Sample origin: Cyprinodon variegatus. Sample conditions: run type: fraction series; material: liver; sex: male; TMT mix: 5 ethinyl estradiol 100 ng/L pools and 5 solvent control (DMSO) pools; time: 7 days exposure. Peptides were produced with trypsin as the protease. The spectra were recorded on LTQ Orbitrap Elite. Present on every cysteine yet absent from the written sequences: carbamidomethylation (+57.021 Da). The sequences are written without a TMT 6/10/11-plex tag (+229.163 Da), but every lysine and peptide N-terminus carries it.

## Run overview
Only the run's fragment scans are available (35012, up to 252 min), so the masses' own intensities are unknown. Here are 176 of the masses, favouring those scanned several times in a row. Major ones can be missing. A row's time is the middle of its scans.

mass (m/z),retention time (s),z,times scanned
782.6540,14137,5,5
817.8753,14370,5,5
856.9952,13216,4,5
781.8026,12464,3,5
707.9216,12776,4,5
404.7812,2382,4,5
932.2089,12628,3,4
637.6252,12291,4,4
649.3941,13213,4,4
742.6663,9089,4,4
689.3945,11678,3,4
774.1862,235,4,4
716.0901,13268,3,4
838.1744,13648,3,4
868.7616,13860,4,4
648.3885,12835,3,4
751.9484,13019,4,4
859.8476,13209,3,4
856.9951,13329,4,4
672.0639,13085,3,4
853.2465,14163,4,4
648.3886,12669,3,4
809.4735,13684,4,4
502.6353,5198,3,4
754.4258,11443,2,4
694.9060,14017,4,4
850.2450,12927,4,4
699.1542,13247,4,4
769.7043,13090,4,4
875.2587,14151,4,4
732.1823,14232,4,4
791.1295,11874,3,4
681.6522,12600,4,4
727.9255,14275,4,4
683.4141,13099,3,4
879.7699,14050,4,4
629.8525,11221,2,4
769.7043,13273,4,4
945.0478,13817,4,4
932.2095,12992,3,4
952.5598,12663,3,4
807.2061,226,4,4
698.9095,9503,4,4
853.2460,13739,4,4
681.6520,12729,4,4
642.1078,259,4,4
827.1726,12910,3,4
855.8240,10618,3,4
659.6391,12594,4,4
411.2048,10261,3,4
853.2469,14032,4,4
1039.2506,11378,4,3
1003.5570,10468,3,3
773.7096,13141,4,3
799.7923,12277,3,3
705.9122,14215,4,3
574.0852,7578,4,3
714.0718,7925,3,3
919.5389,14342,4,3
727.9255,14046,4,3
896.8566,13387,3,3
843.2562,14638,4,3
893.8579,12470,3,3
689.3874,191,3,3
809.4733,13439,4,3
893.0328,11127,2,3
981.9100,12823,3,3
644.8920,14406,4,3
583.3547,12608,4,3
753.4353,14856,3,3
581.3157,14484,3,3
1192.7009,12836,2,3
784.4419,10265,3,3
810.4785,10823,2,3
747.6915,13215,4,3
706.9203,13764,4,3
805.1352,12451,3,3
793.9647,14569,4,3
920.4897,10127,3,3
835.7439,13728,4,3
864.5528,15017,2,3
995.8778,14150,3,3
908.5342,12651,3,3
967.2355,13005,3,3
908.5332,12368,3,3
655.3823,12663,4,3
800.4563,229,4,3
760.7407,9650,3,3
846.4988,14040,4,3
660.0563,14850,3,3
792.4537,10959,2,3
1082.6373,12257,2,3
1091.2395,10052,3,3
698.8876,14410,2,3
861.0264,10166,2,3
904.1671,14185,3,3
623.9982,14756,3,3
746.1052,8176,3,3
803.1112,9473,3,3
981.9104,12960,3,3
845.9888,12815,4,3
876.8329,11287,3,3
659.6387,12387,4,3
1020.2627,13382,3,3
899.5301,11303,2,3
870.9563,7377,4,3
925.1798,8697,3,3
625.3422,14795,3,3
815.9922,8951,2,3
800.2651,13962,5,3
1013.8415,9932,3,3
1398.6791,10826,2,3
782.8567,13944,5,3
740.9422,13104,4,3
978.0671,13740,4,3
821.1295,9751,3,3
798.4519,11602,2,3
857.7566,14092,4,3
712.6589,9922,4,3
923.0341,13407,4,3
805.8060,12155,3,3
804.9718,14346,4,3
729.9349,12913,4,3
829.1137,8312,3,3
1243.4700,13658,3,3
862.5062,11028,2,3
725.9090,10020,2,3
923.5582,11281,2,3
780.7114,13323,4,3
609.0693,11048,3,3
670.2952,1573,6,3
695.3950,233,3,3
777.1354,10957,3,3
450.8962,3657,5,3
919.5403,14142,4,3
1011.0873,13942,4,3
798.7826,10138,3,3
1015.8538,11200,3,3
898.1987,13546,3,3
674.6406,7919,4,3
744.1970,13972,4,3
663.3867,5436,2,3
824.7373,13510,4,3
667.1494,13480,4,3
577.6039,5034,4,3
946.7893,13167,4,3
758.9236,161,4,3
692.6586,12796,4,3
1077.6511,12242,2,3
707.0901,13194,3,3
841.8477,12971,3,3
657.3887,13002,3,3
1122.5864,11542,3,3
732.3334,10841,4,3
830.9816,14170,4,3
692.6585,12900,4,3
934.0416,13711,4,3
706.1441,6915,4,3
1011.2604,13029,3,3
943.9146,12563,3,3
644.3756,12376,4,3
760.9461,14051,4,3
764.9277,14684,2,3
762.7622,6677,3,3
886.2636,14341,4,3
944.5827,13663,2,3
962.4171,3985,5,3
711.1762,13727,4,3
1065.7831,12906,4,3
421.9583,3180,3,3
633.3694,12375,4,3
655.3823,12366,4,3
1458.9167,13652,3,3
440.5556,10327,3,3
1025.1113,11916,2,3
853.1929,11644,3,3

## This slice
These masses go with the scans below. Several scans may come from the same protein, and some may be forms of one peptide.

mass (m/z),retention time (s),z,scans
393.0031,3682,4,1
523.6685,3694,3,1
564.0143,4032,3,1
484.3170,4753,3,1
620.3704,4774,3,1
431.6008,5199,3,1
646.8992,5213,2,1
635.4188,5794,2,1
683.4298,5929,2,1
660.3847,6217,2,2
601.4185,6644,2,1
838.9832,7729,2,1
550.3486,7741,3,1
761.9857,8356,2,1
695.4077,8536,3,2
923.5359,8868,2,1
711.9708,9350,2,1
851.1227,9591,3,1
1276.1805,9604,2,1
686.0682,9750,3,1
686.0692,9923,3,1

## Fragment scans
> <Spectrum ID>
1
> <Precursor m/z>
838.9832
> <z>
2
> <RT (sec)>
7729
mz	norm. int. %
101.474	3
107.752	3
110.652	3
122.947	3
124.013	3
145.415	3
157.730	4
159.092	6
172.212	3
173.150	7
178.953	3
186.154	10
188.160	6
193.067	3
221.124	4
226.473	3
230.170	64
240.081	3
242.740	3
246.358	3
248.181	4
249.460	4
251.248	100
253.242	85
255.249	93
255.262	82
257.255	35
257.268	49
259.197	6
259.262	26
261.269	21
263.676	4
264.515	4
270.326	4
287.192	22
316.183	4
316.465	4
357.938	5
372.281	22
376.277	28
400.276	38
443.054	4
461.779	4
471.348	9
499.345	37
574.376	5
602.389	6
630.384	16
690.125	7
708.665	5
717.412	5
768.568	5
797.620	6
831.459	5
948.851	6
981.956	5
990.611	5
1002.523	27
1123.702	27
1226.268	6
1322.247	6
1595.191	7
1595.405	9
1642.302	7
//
Rank 1: GLVMSNGNLWK
ID confidence: 99%
Protein: Cytochrome P450 2J2-like (A0A3Q2CA23)
Ions assigned:
230.170: cleaved tag
400.276: b_2
499.345: b_3
376.277: y_1
1002.523: b_8
287.192: b_1
372.281: a_2
630.384: b_4
471.348: a_3
259.197: a_1
159.092: Imm-W
602.389: a_4
717.412: b_5
831.459: b_6

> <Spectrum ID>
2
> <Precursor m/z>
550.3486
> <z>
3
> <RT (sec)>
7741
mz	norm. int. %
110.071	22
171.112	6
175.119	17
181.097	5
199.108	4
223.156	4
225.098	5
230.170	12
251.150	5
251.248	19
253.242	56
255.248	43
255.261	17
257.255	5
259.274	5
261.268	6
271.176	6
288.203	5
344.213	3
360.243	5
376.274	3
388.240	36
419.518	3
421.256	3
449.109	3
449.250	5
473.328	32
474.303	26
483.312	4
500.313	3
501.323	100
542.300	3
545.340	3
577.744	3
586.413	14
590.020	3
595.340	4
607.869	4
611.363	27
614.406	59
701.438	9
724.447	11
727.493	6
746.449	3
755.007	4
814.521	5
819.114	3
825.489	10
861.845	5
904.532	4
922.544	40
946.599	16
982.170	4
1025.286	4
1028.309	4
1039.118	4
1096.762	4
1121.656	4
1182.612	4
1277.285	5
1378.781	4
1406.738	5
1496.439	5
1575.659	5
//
Rank 1: GTLIIPTLHSVLR
ID confidence: 99%
Protein: Cytochrome P450 2J2-like (A0A3Q2CA23)
Ions assigned:
501.323: b_3
614.406: b_4
922.544: y_8
388.240: b_2
473.328: a_3
611.363: y_5
474.303: y_4
110.071: Imm-H
175.119: y_1
586.413: a_4
230.170: cleaved tag
724.447: y_6
825.489: y_7
727.493: b_5
171.112: internal-PT-CO
271.176: y_2-NH3
288.203: y_2
181.097: internal-PT-H2O
360.243: a_2
225.098: internal-HS
449.250: internal-PTLH
251.150: internal-LH
483.312: b_3-H2O
223.156: internal-LH-CO
904.532: y_8-H2O
199.108: internal-PT

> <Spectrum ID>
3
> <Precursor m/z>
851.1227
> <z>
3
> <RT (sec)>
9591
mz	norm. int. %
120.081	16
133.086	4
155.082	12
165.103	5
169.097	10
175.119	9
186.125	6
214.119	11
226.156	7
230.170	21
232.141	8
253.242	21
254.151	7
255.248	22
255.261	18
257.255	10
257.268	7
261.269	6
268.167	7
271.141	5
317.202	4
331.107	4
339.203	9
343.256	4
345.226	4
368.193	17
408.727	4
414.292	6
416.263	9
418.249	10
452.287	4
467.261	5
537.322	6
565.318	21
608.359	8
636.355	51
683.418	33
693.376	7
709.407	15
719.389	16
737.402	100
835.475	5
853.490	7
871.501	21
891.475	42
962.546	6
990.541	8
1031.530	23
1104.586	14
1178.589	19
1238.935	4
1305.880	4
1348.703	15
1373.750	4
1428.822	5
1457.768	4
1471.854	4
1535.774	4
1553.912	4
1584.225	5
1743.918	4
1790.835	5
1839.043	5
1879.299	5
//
Rank 1: STFATPGVNVGLFCSTPAVAIGR
ID confidence: 99%
Protein: Enoyl-CoA hydratase domain-containing protein 3, mitochondrial (A0A3Q2DQE2)
Ions assigned:
737.402: b_5
636.355: b_4
891.475: b_7
683.418: y_7
1031.530: y_10
230.170: cleaved tag
871.501: y_9
565.318: b_3
1178.589: y_11
368.193: internal-PGVN
719.389: b_5-H2O
120.081: Imm-F
709.407: a_5
1348.703: y_13
1104.586: b_9
155.082: internal-PG
214.119: internal-VN
169.097: internal-PA
418.249: b_2
175.119: y_1
416.263: y_4
339.203: internal-PAVA
990.541: b_8
608.359: a_4
232.141: y_2
853.490: y_9-H2O
268.167: internal-PAV
254.151: internal-PGV
537.322: a_3
186.125: internal-VN-CO
962.546: a_8
467.261: internal-PGVNV
271.141: internal-GVN
317.202: b_1
345.226: y_3
452.287: internal-PAVAI
1373.750: b_12

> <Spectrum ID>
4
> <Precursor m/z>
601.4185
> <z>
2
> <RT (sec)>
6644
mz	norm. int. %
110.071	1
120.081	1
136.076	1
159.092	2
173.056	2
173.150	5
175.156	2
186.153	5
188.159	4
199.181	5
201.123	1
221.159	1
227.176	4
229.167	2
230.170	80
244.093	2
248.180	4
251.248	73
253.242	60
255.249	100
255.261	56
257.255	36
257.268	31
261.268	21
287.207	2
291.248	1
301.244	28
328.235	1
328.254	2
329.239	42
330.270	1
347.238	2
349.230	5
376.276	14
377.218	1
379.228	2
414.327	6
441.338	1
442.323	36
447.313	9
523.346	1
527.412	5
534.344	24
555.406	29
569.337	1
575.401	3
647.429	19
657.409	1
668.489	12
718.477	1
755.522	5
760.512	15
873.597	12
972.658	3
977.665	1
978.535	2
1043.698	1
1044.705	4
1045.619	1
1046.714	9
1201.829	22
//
Rank 1: VIIISAK
ID confidence: 98%
Protein: Enoyl-CoA hydratase domain-containing protein 3, mitochondrial (A0A3Q2DQE2)
Ions assigned:
230.170: cleaved tag
329.239: b_1
442.323: b_2
555.406: b_3
301.244: a_1
534.344: y_3
1201.829: prec
647.429: y_4
760.512: y_5
376.276: y_1
873.597: y_6
668.489: b_4
447.313: y_2
414.327: a_2
755.522: b_5
527.412: a_3

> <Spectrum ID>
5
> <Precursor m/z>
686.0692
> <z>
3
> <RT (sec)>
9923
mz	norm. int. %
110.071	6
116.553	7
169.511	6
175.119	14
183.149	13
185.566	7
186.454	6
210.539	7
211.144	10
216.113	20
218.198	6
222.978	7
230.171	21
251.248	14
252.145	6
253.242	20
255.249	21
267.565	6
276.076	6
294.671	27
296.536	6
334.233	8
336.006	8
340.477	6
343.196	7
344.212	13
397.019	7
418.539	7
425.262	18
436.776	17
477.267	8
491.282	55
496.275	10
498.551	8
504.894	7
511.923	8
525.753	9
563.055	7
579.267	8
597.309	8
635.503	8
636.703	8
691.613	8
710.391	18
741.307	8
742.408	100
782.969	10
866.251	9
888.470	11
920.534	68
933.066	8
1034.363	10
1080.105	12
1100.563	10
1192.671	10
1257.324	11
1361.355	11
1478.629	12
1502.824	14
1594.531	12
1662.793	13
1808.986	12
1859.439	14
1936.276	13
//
Rank 1: NFPPGPLALPIIGDLHR
ID confidence: 99%
Protein: Cytochrome P450 2J2-like (A0A3Q2CA23)
Ions assigned:
742.408: b_5
920.534: y_8
491.282: b_2
230.171: cleaved tag
710.391: y_6
425.262: y_3
175.119: y_1
344.212: b_1
496.275: internal-PIIGD
597.309: y_5
110.071: Imm-H

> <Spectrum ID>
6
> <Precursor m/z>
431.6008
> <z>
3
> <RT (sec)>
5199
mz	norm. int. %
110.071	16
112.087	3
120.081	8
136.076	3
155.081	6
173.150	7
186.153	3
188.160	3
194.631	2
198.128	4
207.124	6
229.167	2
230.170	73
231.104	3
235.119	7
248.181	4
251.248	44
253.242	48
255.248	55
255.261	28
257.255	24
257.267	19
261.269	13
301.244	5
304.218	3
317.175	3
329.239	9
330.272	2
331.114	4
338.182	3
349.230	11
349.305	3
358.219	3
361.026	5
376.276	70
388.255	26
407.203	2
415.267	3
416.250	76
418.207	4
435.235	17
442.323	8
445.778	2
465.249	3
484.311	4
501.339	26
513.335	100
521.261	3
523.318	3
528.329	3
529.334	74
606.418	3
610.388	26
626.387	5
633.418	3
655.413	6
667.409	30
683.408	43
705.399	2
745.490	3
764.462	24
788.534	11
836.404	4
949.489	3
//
Rank 1: WLPGPHK
ID confidence: 99%
Protein: Cytochrome P450 2J2-like (A0A3Q2CA23)
Ions assigned:
513.335: y_2
416.250: b_1
529.334: b_2
230.170: cleaved tag
376.276: y_1
683.408: b_4
667.409: y_4
610.388: y_3
501.339: a_2
388.255: a_1
764.462: y_5
110.071: Imm-H
235.119: internal-PH
207.124: internal-PH-CO
655.413: a_4
155.081: internal-PG
626.387: b_3

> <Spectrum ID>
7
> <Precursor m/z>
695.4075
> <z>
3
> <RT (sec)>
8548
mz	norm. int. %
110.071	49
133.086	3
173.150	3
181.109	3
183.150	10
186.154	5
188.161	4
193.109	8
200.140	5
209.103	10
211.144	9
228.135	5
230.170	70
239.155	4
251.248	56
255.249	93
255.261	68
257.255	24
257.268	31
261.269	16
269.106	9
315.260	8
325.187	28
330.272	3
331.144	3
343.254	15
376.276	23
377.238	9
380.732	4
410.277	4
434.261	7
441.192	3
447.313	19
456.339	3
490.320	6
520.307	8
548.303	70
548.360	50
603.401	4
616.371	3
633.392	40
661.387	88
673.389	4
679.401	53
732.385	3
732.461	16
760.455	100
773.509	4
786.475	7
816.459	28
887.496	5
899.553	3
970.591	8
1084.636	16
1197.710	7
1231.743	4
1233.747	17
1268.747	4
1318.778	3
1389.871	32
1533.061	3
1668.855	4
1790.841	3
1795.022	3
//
Rank 1: FGNIVPLNLAHMTAK
ID confidence: 99%
Protein: Cytochrome P450 2J2-like (A0A3Q2CA23)
Ions assigned:
760.455: b_5
661.387: b_4
548.303: b_3
230.170: cleaved tag
679.401: y_4
548.360: y_3
110.071: Imm-H
633.392: a_4
325.187: internal-PLN
816.459: y_5
376.276: y_1
447.313: y_2
1084.636: b_8
732.461: a_5
183.150: internal-PL-CO
209.103: internal-AH
377.238: b_1
211.144: internal-PL
269.106: internal-HM
520.307: a_3
970.591: b_7
434.261: b_2
1197.710: b_9
887.496: y_6
200.140: internal-NI-CO
228.135: internal-NI
1268.747: b_10
441.192: internal-AHMT
181.109: internal-AH-CO
Likely co-fragmented peptide: LLCGLLNK/2 at m/z 694.94, with b_2 456.339, y_2 490.320, y_3 603.401, b_3 616.371, b_4 673.389, y_5 773.509, b_5 786.475, b_6 899.553

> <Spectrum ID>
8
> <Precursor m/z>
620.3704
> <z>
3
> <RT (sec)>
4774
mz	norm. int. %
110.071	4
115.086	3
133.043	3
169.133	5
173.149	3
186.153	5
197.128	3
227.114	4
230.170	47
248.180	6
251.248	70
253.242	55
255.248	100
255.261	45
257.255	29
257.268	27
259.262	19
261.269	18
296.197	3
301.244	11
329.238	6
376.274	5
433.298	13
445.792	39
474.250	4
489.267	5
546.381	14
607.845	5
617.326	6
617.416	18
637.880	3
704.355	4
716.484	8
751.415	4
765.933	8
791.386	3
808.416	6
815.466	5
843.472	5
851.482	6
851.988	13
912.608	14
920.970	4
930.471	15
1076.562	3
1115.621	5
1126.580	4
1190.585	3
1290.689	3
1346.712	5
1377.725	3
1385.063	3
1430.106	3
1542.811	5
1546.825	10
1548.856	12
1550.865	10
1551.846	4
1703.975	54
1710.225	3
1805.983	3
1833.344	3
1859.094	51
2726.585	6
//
Rank 1: VCQSSRPVVALGK
ID confidence: 99%
Protein: Enoyl-CoA hydratase domain-containing protein 3, mitochondrial (A0A3Q2DQE2)
Ions assigned:
1859.094: prec
230.170: cleaved tag
617.416: y_4
930.471: b_6-NH3
546.381: y_3
912.608: y_7
433.298: y_2
301.244: a_1
716.484: y_5
765.933: y_12++
617.326: b_3
329.238: b_1
489.267: b_2
376.274: y_1
704.355: b_4
474.250: b_6++
1126.580: b_8-NH3
791.386: b_5
133.043: Imm-C(cam)

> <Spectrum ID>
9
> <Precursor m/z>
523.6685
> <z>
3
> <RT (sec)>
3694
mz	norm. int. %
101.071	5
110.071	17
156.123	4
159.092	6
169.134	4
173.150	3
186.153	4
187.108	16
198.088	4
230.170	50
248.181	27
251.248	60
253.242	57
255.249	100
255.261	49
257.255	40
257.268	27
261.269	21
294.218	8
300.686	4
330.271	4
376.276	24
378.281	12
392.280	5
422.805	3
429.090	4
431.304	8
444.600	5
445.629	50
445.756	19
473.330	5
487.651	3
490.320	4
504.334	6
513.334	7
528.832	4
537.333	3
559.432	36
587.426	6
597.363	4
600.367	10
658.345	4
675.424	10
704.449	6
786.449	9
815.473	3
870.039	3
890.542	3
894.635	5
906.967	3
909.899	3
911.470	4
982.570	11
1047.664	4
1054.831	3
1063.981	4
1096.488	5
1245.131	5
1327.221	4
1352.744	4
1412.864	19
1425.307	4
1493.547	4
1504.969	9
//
Rank 1: KPVWSHK
ID confidence: 95%
Protein: Enoyl-CoA hydratase domain-containing protein 3, mitochondrial (A0A3Q2DQE2)
Ions assigned:
230.170: cleaved tag
559.432: a_1
376.276: y_1
110.071: Imm-H
982.570: y_6
600.367: y_3
786.449: y_4
294.218: b_1++
513.334: y_2
159.092: Imm-W
587.426: b_1
392.280: b_3++
597.363: b_6++
528.832: b_5++
300.686: y_3++

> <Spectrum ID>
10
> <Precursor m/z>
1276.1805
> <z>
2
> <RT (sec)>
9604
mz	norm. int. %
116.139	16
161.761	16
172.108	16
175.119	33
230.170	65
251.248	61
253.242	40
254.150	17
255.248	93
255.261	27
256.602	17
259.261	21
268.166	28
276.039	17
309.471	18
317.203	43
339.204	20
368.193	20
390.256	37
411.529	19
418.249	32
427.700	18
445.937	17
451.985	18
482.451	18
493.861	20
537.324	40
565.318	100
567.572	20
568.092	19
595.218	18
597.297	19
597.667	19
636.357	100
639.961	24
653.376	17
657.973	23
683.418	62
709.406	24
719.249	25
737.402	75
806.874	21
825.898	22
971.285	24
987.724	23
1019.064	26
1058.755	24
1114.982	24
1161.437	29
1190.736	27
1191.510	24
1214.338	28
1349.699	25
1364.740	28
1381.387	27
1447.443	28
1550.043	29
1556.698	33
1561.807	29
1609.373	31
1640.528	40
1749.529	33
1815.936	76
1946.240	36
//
The same neutral mass as scan 3, at another charge and at about the same time. Shared peaks include scan 3's b_1, b_2, b_3, b_4, b_5, y_1 and y_7.
Rank 1: STFATPGVNVGLFCSTPAVAIGR
ID confidence: 90%
Protein: Enoyl-CoA hydratase domain-containing protein 3, mitochondrial (A0A3Q2DQE2)
Ions assigned:
565.318: b_3
636.357: b_4
737.402: b_5
230.170: cleaved tag
683.418: y_7
317.203: b_1
537.324: a_3
390.256: a_2
175.119: y_1
418.249: b_2
1561.807: y_15
268.166: internal-PAV
709.406: a_5
368.193: internal-PGVN
339.204: internal-PAVA
254.150: internal-PGV

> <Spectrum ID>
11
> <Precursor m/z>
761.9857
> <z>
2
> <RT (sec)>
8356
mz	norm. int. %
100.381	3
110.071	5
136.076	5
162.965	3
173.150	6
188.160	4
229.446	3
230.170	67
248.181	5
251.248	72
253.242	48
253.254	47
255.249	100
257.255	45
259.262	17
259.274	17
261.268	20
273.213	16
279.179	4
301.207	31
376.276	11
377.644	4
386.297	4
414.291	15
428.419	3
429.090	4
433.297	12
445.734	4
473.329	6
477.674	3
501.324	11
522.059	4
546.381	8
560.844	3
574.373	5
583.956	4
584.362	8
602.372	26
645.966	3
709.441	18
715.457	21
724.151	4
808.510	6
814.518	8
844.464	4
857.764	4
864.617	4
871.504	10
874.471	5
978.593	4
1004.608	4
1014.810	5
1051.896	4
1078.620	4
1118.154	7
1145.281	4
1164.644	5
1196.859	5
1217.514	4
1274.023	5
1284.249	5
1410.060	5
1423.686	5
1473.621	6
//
Rank 1: ALSTIVYLGK
ID confidence: 99%
Protein: Collagen alpha-2(VI) chain (A0A3Q2EA41)
Ions assigned:
230.170: cleaved tag
301.207: b_1
602.372: b_4
715.457: b_5
709.441: y_4
273.213: a_1
414.291: b_2
433.297: y_2
376.276: y_1
501.324: b_3
814.518: b_6
546.381: y_3
584.362: b_4-H2O
808.510: y_5
473.329: a_3
574.373: a_4
136.076: Imm-Y
386.297: a_2

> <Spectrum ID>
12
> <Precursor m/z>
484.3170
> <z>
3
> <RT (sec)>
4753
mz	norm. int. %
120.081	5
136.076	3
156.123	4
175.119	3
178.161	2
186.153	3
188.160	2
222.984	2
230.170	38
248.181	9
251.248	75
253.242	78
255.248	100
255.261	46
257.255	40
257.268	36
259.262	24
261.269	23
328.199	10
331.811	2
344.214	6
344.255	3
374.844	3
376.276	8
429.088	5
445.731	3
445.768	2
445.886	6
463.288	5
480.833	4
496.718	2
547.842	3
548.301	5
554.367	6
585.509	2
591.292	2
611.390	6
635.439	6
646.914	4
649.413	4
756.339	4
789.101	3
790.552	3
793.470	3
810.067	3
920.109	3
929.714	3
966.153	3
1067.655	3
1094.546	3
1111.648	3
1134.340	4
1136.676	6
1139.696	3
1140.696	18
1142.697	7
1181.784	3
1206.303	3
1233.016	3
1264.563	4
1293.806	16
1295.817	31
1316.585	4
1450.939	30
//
Rank 1: NFGLGKK
ID confidence: 90%
Protein: Cytochrome P450 2J2-like (A0A3Q2CA23)
Ions assigned:
230.170: cleaved tag
1450.939: prec
376.276: y_1
344.214: b_1
554.367: y_6++
120.081: Imm-F
463.288: a_2
548.301: b_3
480.833: y_5++
790.552: y_3

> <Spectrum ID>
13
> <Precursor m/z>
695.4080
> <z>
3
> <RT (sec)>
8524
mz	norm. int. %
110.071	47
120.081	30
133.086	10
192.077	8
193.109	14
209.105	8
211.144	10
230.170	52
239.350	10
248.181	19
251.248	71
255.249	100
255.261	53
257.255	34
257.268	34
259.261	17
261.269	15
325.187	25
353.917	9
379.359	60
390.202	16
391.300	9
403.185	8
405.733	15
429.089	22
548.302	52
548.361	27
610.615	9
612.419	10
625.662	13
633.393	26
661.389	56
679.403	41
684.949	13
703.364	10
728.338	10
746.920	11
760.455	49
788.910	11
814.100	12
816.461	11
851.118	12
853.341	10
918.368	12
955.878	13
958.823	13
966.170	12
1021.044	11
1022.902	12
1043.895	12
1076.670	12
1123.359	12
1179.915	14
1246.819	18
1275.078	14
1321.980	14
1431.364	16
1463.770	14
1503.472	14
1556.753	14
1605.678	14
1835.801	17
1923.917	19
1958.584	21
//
Same precursor as scan 7 and at about the same time. Shared peaks include scan 7's b_3, b_4, b_5, y_3, y_4 and y_5.
Rank 1: FGNIVPLNLAHMTAK
ID confidence: 90%
Protein: Cytochrome P450 2J2-like (A0A3Q2CA23)
Ions assigned:
661.389: b_4
548.302: b_3
230.170: cleaved tag
760.455: b_5
110.071: Imm-H
679.403: y_4
120.081: Imm-F
548.361: y_3
633.393: a_4
325.187: internal-PLN
816.461: y_5

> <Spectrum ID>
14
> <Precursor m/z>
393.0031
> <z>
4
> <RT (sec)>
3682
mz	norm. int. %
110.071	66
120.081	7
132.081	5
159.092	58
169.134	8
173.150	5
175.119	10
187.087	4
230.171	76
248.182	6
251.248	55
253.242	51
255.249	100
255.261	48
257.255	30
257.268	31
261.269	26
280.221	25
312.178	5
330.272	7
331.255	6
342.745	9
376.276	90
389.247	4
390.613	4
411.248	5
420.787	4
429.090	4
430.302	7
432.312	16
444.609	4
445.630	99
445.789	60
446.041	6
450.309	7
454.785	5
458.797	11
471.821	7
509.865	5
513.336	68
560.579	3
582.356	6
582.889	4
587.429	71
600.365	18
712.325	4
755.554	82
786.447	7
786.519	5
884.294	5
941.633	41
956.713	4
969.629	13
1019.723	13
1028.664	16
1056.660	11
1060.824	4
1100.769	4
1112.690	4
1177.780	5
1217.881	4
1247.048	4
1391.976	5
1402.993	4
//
Same neutral mass as scan 9, in a different charge state and at about the same time. Recurring here: scan 9's b_1, y_1, y_2, y_3 and y_4.
Rank 1: KPVWSHK
ID confidence: 99%
Protein: Enoyl-CoA hydratase domain-containing protein 3, mitochondrial (A0A3Q2DQE2)
Ions assigned:
376.276: y_1
755.554: a_3
230.171: cleaved tag
587.429: b_1
513.336: y_2
110.071: Imm-H
159.092: Imm-W
941.633: a_4
600.365: y_3
1028.664: a_5
969.629: b_4
1056.660: b_5
342.745: b_2++
786.447: y_4
582.356: y_3-H2O

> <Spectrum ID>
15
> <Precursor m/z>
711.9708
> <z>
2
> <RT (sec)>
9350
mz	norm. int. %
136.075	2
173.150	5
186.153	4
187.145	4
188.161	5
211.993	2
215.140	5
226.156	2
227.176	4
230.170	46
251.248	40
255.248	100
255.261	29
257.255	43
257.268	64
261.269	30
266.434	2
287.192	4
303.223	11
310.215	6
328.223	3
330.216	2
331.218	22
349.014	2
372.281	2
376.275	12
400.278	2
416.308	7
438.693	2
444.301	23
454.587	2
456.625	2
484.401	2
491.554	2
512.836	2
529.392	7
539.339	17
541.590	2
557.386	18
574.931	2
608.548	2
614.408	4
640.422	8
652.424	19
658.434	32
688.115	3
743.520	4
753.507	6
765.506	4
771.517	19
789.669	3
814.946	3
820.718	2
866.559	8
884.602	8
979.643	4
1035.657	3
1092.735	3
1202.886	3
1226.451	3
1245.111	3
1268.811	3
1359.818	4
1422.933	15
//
Rank 1: TLLTILYK
ID confidence: 99%
Protein: Cytochrome P450 2J2-like (A0A3Q2CA23)
Ions assigned:
230.170: cleaved tag
658.434: b_4
444.301: b_2
331.218: b_1
652.424: y_3
771.517: b_5
557.386: b_3
539.339: y_2
1422.933: prec
376.275: y_1
303.223: a_1
884.602: b_6
640.422: b_4-H2O
866.559: y_5
529.392: a_3
416.308: a_2
753.507: b_5-H2O
310.215: internal-LLT-H2O
743.520: a_5
765.506: y_4
979.643: y_6
328.223: internal-LLT
136.075: Imm-Y

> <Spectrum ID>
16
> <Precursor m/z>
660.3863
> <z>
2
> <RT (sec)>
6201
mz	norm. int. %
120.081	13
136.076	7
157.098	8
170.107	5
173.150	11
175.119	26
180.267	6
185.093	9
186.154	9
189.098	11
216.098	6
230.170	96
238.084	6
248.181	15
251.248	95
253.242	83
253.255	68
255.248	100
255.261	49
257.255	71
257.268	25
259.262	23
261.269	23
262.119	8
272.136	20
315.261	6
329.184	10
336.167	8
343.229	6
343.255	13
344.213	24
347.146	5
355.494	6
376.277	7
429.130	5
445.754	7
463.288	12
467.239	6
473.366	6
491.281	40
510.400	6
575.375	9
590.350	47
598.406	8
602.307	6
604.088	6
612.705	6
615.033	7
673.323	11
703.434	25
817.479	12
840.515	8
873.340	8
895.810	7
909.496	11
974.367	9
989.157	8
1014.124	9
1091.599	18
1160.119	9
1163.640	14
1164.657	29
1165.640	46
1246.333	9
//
Rank 1: NFVINTINR
ID confidence: 98%
Protein: Collagen alpha-2(VI) chain (A0A3Q2EA41)
Ions assigned:
230.170: cleaved tag
590.350: b_3
491.281: b_2
175.119: y_1
703.434: b_4
344.213: b_1
272.136: y_2-NH3
120.081: Imm-F
463.288: a_2
817.479: b_5

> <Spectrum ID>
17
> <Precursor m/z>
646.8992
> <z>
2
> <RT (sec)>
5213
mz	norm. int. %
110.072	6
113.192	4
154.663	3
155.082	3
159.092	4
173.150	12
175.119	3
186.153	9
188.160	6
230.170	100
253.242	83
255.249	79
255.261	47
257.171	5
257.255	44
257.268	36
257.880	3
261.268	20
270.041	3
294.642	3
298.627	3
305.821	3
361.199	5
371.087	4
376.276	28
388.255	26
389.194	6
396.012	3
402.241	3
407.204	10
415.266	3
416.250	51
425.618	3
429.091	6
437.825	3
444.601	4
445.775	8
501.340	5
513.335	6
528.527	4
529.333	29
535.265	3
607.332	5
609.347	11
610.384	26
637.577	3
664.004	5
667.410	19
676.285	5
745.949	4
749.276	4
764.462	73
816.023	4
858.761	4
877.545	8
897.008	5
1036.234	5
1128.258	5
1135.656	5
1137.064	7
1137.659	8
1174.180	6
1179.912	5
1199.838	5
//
The same neutral mass as scan 6, at another charge and at about the same time. The peaks in common include scan 6's b_1, b_2, y_1, y_2, y_3, y_4 and y_5.
Rank 1: WLPGPHK
ID confidence: 99%
Protein: Cytochrome P450 2J2-like (A0A3Q2CA23)
Ions assigned:
230.170: cleaved tag
764.462: y_5
416.250: b_1
529.333: b_2
376.276: y_1
610.384: y_3
388.255: a_1
667.410: y_4
877.545: y_6
513.335: y_2
110.072: Imm-H
389.194: internal-PGPH
501.340: a_2
159.092: Imm-W

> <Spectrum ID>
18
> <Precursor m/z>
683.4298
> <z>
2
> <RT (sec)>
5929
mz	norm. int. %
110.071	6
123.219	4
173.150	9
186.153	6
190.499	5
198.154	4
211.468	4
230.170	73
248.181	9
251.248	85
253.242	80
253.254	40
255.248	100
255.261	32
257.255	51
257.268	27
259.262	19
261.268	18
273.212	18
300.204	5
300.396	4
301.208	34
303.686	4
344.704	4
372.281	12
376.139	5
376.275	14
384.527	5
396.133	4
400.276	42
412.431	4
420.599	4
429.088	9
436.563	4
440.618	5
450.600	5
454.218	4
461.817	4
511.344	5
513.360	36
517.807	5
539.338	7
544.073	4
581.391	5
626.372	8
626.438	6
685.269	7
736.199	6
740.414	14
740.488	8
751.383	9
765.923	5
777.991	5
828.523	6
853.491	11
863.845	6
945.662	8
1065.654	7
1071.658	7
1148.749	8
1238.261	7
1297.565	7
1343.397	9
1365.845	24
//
Rank 1: AVIINSYK
ID confidence: 99%
Protein: Cytochrome P450 2J2-like (A0A3Q2CA23)
Ions assigned:
230.170: cleaved tag
400.276: b_2
513.360: b_3
301.208: b_1
1365.845: prec
273.212: a_1
376.275: y_1
740.414: y_4
372.281: a_2
853.491: y_5
626.372: y_3
740.488: b_5
539.338: y_2
1065.654: y_7
626.438: b_4

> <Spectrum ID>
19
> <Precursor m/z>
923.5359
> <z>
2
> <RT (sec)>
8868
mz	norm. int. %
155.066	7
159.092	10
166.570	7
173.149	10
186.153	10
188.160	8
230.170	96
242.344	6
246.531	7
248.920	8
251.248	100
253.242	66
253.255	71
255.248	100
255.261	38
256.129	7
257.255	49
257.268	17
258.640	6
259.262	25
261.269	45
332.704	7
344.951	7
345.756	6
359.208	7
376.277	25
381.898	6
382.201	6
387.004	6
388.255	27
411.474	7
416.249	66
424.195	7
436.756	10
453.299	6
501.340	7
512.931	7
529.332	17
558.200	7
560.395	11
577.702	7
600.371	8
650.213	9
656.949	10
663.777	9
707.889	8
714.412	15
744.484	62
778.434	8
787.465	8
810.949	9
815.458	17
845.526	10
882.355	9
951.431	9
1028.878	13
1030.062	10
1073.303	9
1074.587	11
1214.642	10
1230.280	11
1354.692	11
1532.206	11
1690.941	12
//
Rank 1: WIAGGTWTPSALK
ID confidence: 99%
Protein: Collagen alpha-2(VI) chain (A0A3Q2EA41)
Ions assigned:
230.170: cleaved tag
416.249: b_1
744.484: y_5
388.255: a_1
376.277: y_1
529.332: b_2
815.458: b_6
714.412: b_5
560.395: y_3
845.526: y_6
159.092: Imm-W
787.465: a_6
600.371: b_3
256.129: internal-PSA
501.340: a_2

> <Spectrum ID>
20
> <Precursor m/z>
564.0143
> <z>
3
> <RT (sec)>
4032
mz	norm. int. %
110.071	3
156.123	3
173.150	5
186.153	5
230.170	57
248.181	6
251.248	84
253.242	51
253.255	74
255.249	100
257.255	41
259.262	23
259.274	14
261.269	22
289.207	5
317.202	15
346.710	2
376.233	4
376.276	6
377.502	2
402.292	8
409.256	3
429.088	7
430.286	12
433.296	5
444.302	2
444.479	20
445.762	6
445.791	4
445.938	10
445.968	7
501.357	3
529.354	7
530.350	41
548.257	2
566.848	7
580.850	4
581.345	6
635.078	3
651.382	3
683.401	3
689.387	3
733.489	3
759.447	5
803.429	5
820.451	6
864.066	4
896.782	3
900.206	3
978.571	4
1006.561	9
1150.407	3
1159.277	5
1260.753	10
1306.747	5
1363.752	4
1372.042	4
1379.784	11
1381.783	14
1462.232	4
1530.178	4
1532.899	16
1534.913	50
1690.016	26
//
Rank 1: SIVCNKPGK
ID confidence: 99%
Protein: Collagen alpha-2(VI) chain (A0A3Q2EA41)
Ions assigned:
230.170: cleaved tag
530.350: y_3
317.202: b_1
430.286: b_2
1260.753: y_7
402.292: a_2
529.354: b_3
581.345: y_6++
376.276: y_1
803.429: b_5
289.207: a_1
433.296: y_2
580.850: b_6++
689.387: b_4
501.357: a_3
444.302: y_4++

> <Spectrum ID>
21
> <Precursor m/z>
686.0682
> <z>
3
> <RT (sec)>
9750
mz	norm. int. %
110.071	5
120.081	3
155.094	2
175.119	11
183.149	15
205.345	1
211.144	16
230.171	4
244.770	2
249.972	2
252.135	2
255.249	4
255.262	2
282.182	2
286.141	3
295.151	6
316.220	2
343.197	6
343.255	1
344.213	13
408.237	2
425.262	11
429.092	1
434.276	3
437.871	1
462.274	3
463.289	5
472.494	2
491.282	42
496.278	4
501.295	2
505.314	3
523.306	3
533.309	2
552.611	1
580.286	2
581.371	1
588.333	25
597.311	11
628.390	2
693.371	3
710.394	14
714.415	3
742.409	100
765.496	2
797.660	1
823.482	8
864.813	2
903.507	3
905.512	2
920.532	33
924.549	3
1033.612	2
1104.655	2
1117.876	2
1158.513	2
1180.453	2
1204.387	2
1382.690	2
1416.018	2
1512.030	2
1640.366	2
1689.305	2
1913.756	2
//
Same precursor as scan 5, but 3 min earlier. The peaks in common include that scan's b_1, b_2, b_5, y_1, y_3, y_5, y_6 and y_8.
Rank 1: NFPPGPLALPIIGDLHR
ID confidence: 99%
Protein: Cytochrome P450 2J2-like (A0A3Q2CA23)
Ions assigned:
742.409: b_5
491.282: b_2
920.532: y_8
588.333: b_3
211.144: internal-PL
183.149: internal-PL-CO
710.394: y_6
344.213: b_1
425.262: y_3
597.311: y_5
175.119: y_1
823.482: y_7
295.151: y_2-NH3
463.289: a_2
110.071: Imm-H
496.278: internal-PIIGD
230.171: cleaved tag
693.371: y_6-NH3
714.415: a_5
286.141: internal-IGD
462.274: internal-PPGPL
120.081: Imm-F
903.507: y_8-NH3
1033.612: y_9
408.237: y_3-NH3
282.182: internal-PLA
580.286: y_5-NH3
1104.655: y_10
533.309: internal-PPGPLA
252.135: internal-PPG
316.220: a_1

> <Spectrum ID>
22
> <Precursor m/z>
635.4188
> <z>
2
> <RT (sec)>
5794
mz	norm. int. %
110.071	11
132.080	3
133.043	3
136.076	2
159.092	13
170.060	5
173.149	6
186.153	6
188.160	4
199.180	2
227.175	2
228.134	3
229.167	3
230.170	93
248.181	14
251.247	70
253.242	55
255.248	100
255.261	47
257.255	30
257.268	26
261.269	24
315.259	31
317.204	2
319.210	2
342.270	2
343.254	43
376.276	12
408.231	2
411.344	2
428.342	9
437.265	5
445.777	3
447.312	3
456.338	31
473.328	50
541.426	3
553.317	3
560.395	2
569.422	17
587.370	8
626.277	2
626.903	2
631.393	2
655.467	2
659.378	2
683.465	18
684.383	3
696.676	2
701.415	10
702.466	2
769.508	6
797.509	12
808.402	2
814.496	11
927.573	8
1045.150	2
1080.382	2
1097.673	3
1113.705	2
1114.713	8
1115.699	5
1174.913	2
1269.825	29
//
Rank 1: IILNNPK
ID confidence: 98%
Protein: Enoyl-CoA hydratase domain-containing protein 3, mitochondrial (A0A3Q2DQE2)
Ions assigned:
230.170: cleaved tag
473.328: y_2
343.254: b_1
456.338: b_2
315.259: a_1
1269.825: prec
683.465: b_4
569.422: b_3
376.276: y_1
797.509: b_5
814.496: y_5
701.415: y_4
428.342: a_2
587.370: y_3
769.508: a_5
541.426: a_3
684.383: y_4-NH3
626.903: prec-NH3++
655.467: a_4

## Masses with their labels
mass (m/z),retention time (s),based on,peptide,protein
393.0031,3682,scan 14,KPVWSHK,"Enoyl-CoA hydratase domain-containing protein 3, mitochondrial (A0A3Q2DQE2)"
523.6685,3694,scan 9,KPVWSHK,"Enoyl-CoA hydratase domain-containing protein 3, mitochondrial (A0A3Q2DQE2)"
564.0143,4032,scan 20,SIVCNKPGK,Collagen alpha-2(VI) chain (A0A3Q2EA41)
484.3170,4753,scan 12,NFGLGKK,Cytochrome P450 2J2-like (A0A3Q2CA23)
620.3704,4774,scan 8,VCQSSRPVVALGK,"Enoyl-CoA hydratase domain-containing protein 3, mitochondrial (A0A3Q2DQE2)"
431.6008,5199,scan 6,WLPGPHK,Cytochrome P450 2J2-like (A0A3Q2CA23)
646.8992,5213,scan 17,WLPGPHK,Cytochrome P450 2J2-like (A0A3Q2CA23)
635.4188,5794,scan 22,IILNNPK,"Enoyl-CoA hydratase domain-containing protein 3, mitochondrial (A0A3Q2DQE2)"
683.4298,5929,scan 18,AVIINSYK,Cytochrome P450 2J2-like (A0A3Q2CA23)
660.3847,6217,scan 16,NFVINTINR,Collagen alpha-2(VI) chain (A0A3Q2EA41)
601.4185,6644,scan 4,VIIISAK,"Enoyl-CoA hydratase domain-containing protein 3, mitochondrial (A0A3Q2DQE2)"
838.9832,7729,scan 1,GLVMSNGNLWK,Cytochrome P450 2J2-like (A0A3Q2CA23)
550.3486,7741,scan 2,GTLIIPTLHSVLR,Cytochrome P450 2J2-like (A0A3Q2CA23)
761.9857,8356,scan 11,ALSTIVYLGK,Collagen alpha-2(VI) chain (A0A3Q2EA41)
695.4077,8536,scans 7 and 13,FGNIVPLNLAHMTAK,Cytochrome P450 2J2-like (A0A3Q2CA23)
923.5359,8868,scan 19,WIAGGTWTPSALK,Collagen alpha-2(VI) chain (A0A3Q2EA41)
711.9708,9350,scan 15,TLLTILYK,Cytochrome P450 2J2-like (A0A3Q2CA23)
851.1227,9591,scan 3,STFATPGVNVGLFCSTPAVAIGR,"Enoyl-CoA hydratase domain-containing protein 3, mitochondrial (A0A3Q2DQE2)"
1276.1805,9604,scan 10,STFATPGVNVGLFCSTPAVAIGR,"Enoyl-CoA hydratase domain-containing protein 3, mitochondrial (A0A3Q2DQE2)"
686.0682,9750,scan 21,NFPPGPLALPIIGDLHR,Cytochrome P450 2J2-like (A0A3Q2CA23)
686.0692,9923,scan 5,NFPPGPLALPIIGDLHR,Cytochrome P450 2J2-like (A0A3Q2CA23)

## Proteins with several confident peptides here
- Scans 1, 2, 5, 6, 7, 12, 13, 15, 17, 18 and 21: 8 peptides of Cytochrome P450 2J2-like (A0A3Q2CA23). These scans cover residues 39-55, 85-92, 122-132, 144-150, 236-250, 368-382 and 394-406 of its 498 residues.
- Scans 3, 4, 8, 9, 10, 14 and 22: 5 peptides of Enoyl-CoA hydratase domain-containing protein 3, mitochondrial (A0A3Q2DQE2). These scans cover residues 47-53, 81-87, 158-180, 228-240 and 283-289 of its 295 residues.
- Scans 11, 16, 19 and 20: 4 peptides of Collagen alpha-2(VI) chain (A0A3Q2EA41). These scans cover residues 108-117, 626-634, 686-698 and 765-773 of its 1011 residues.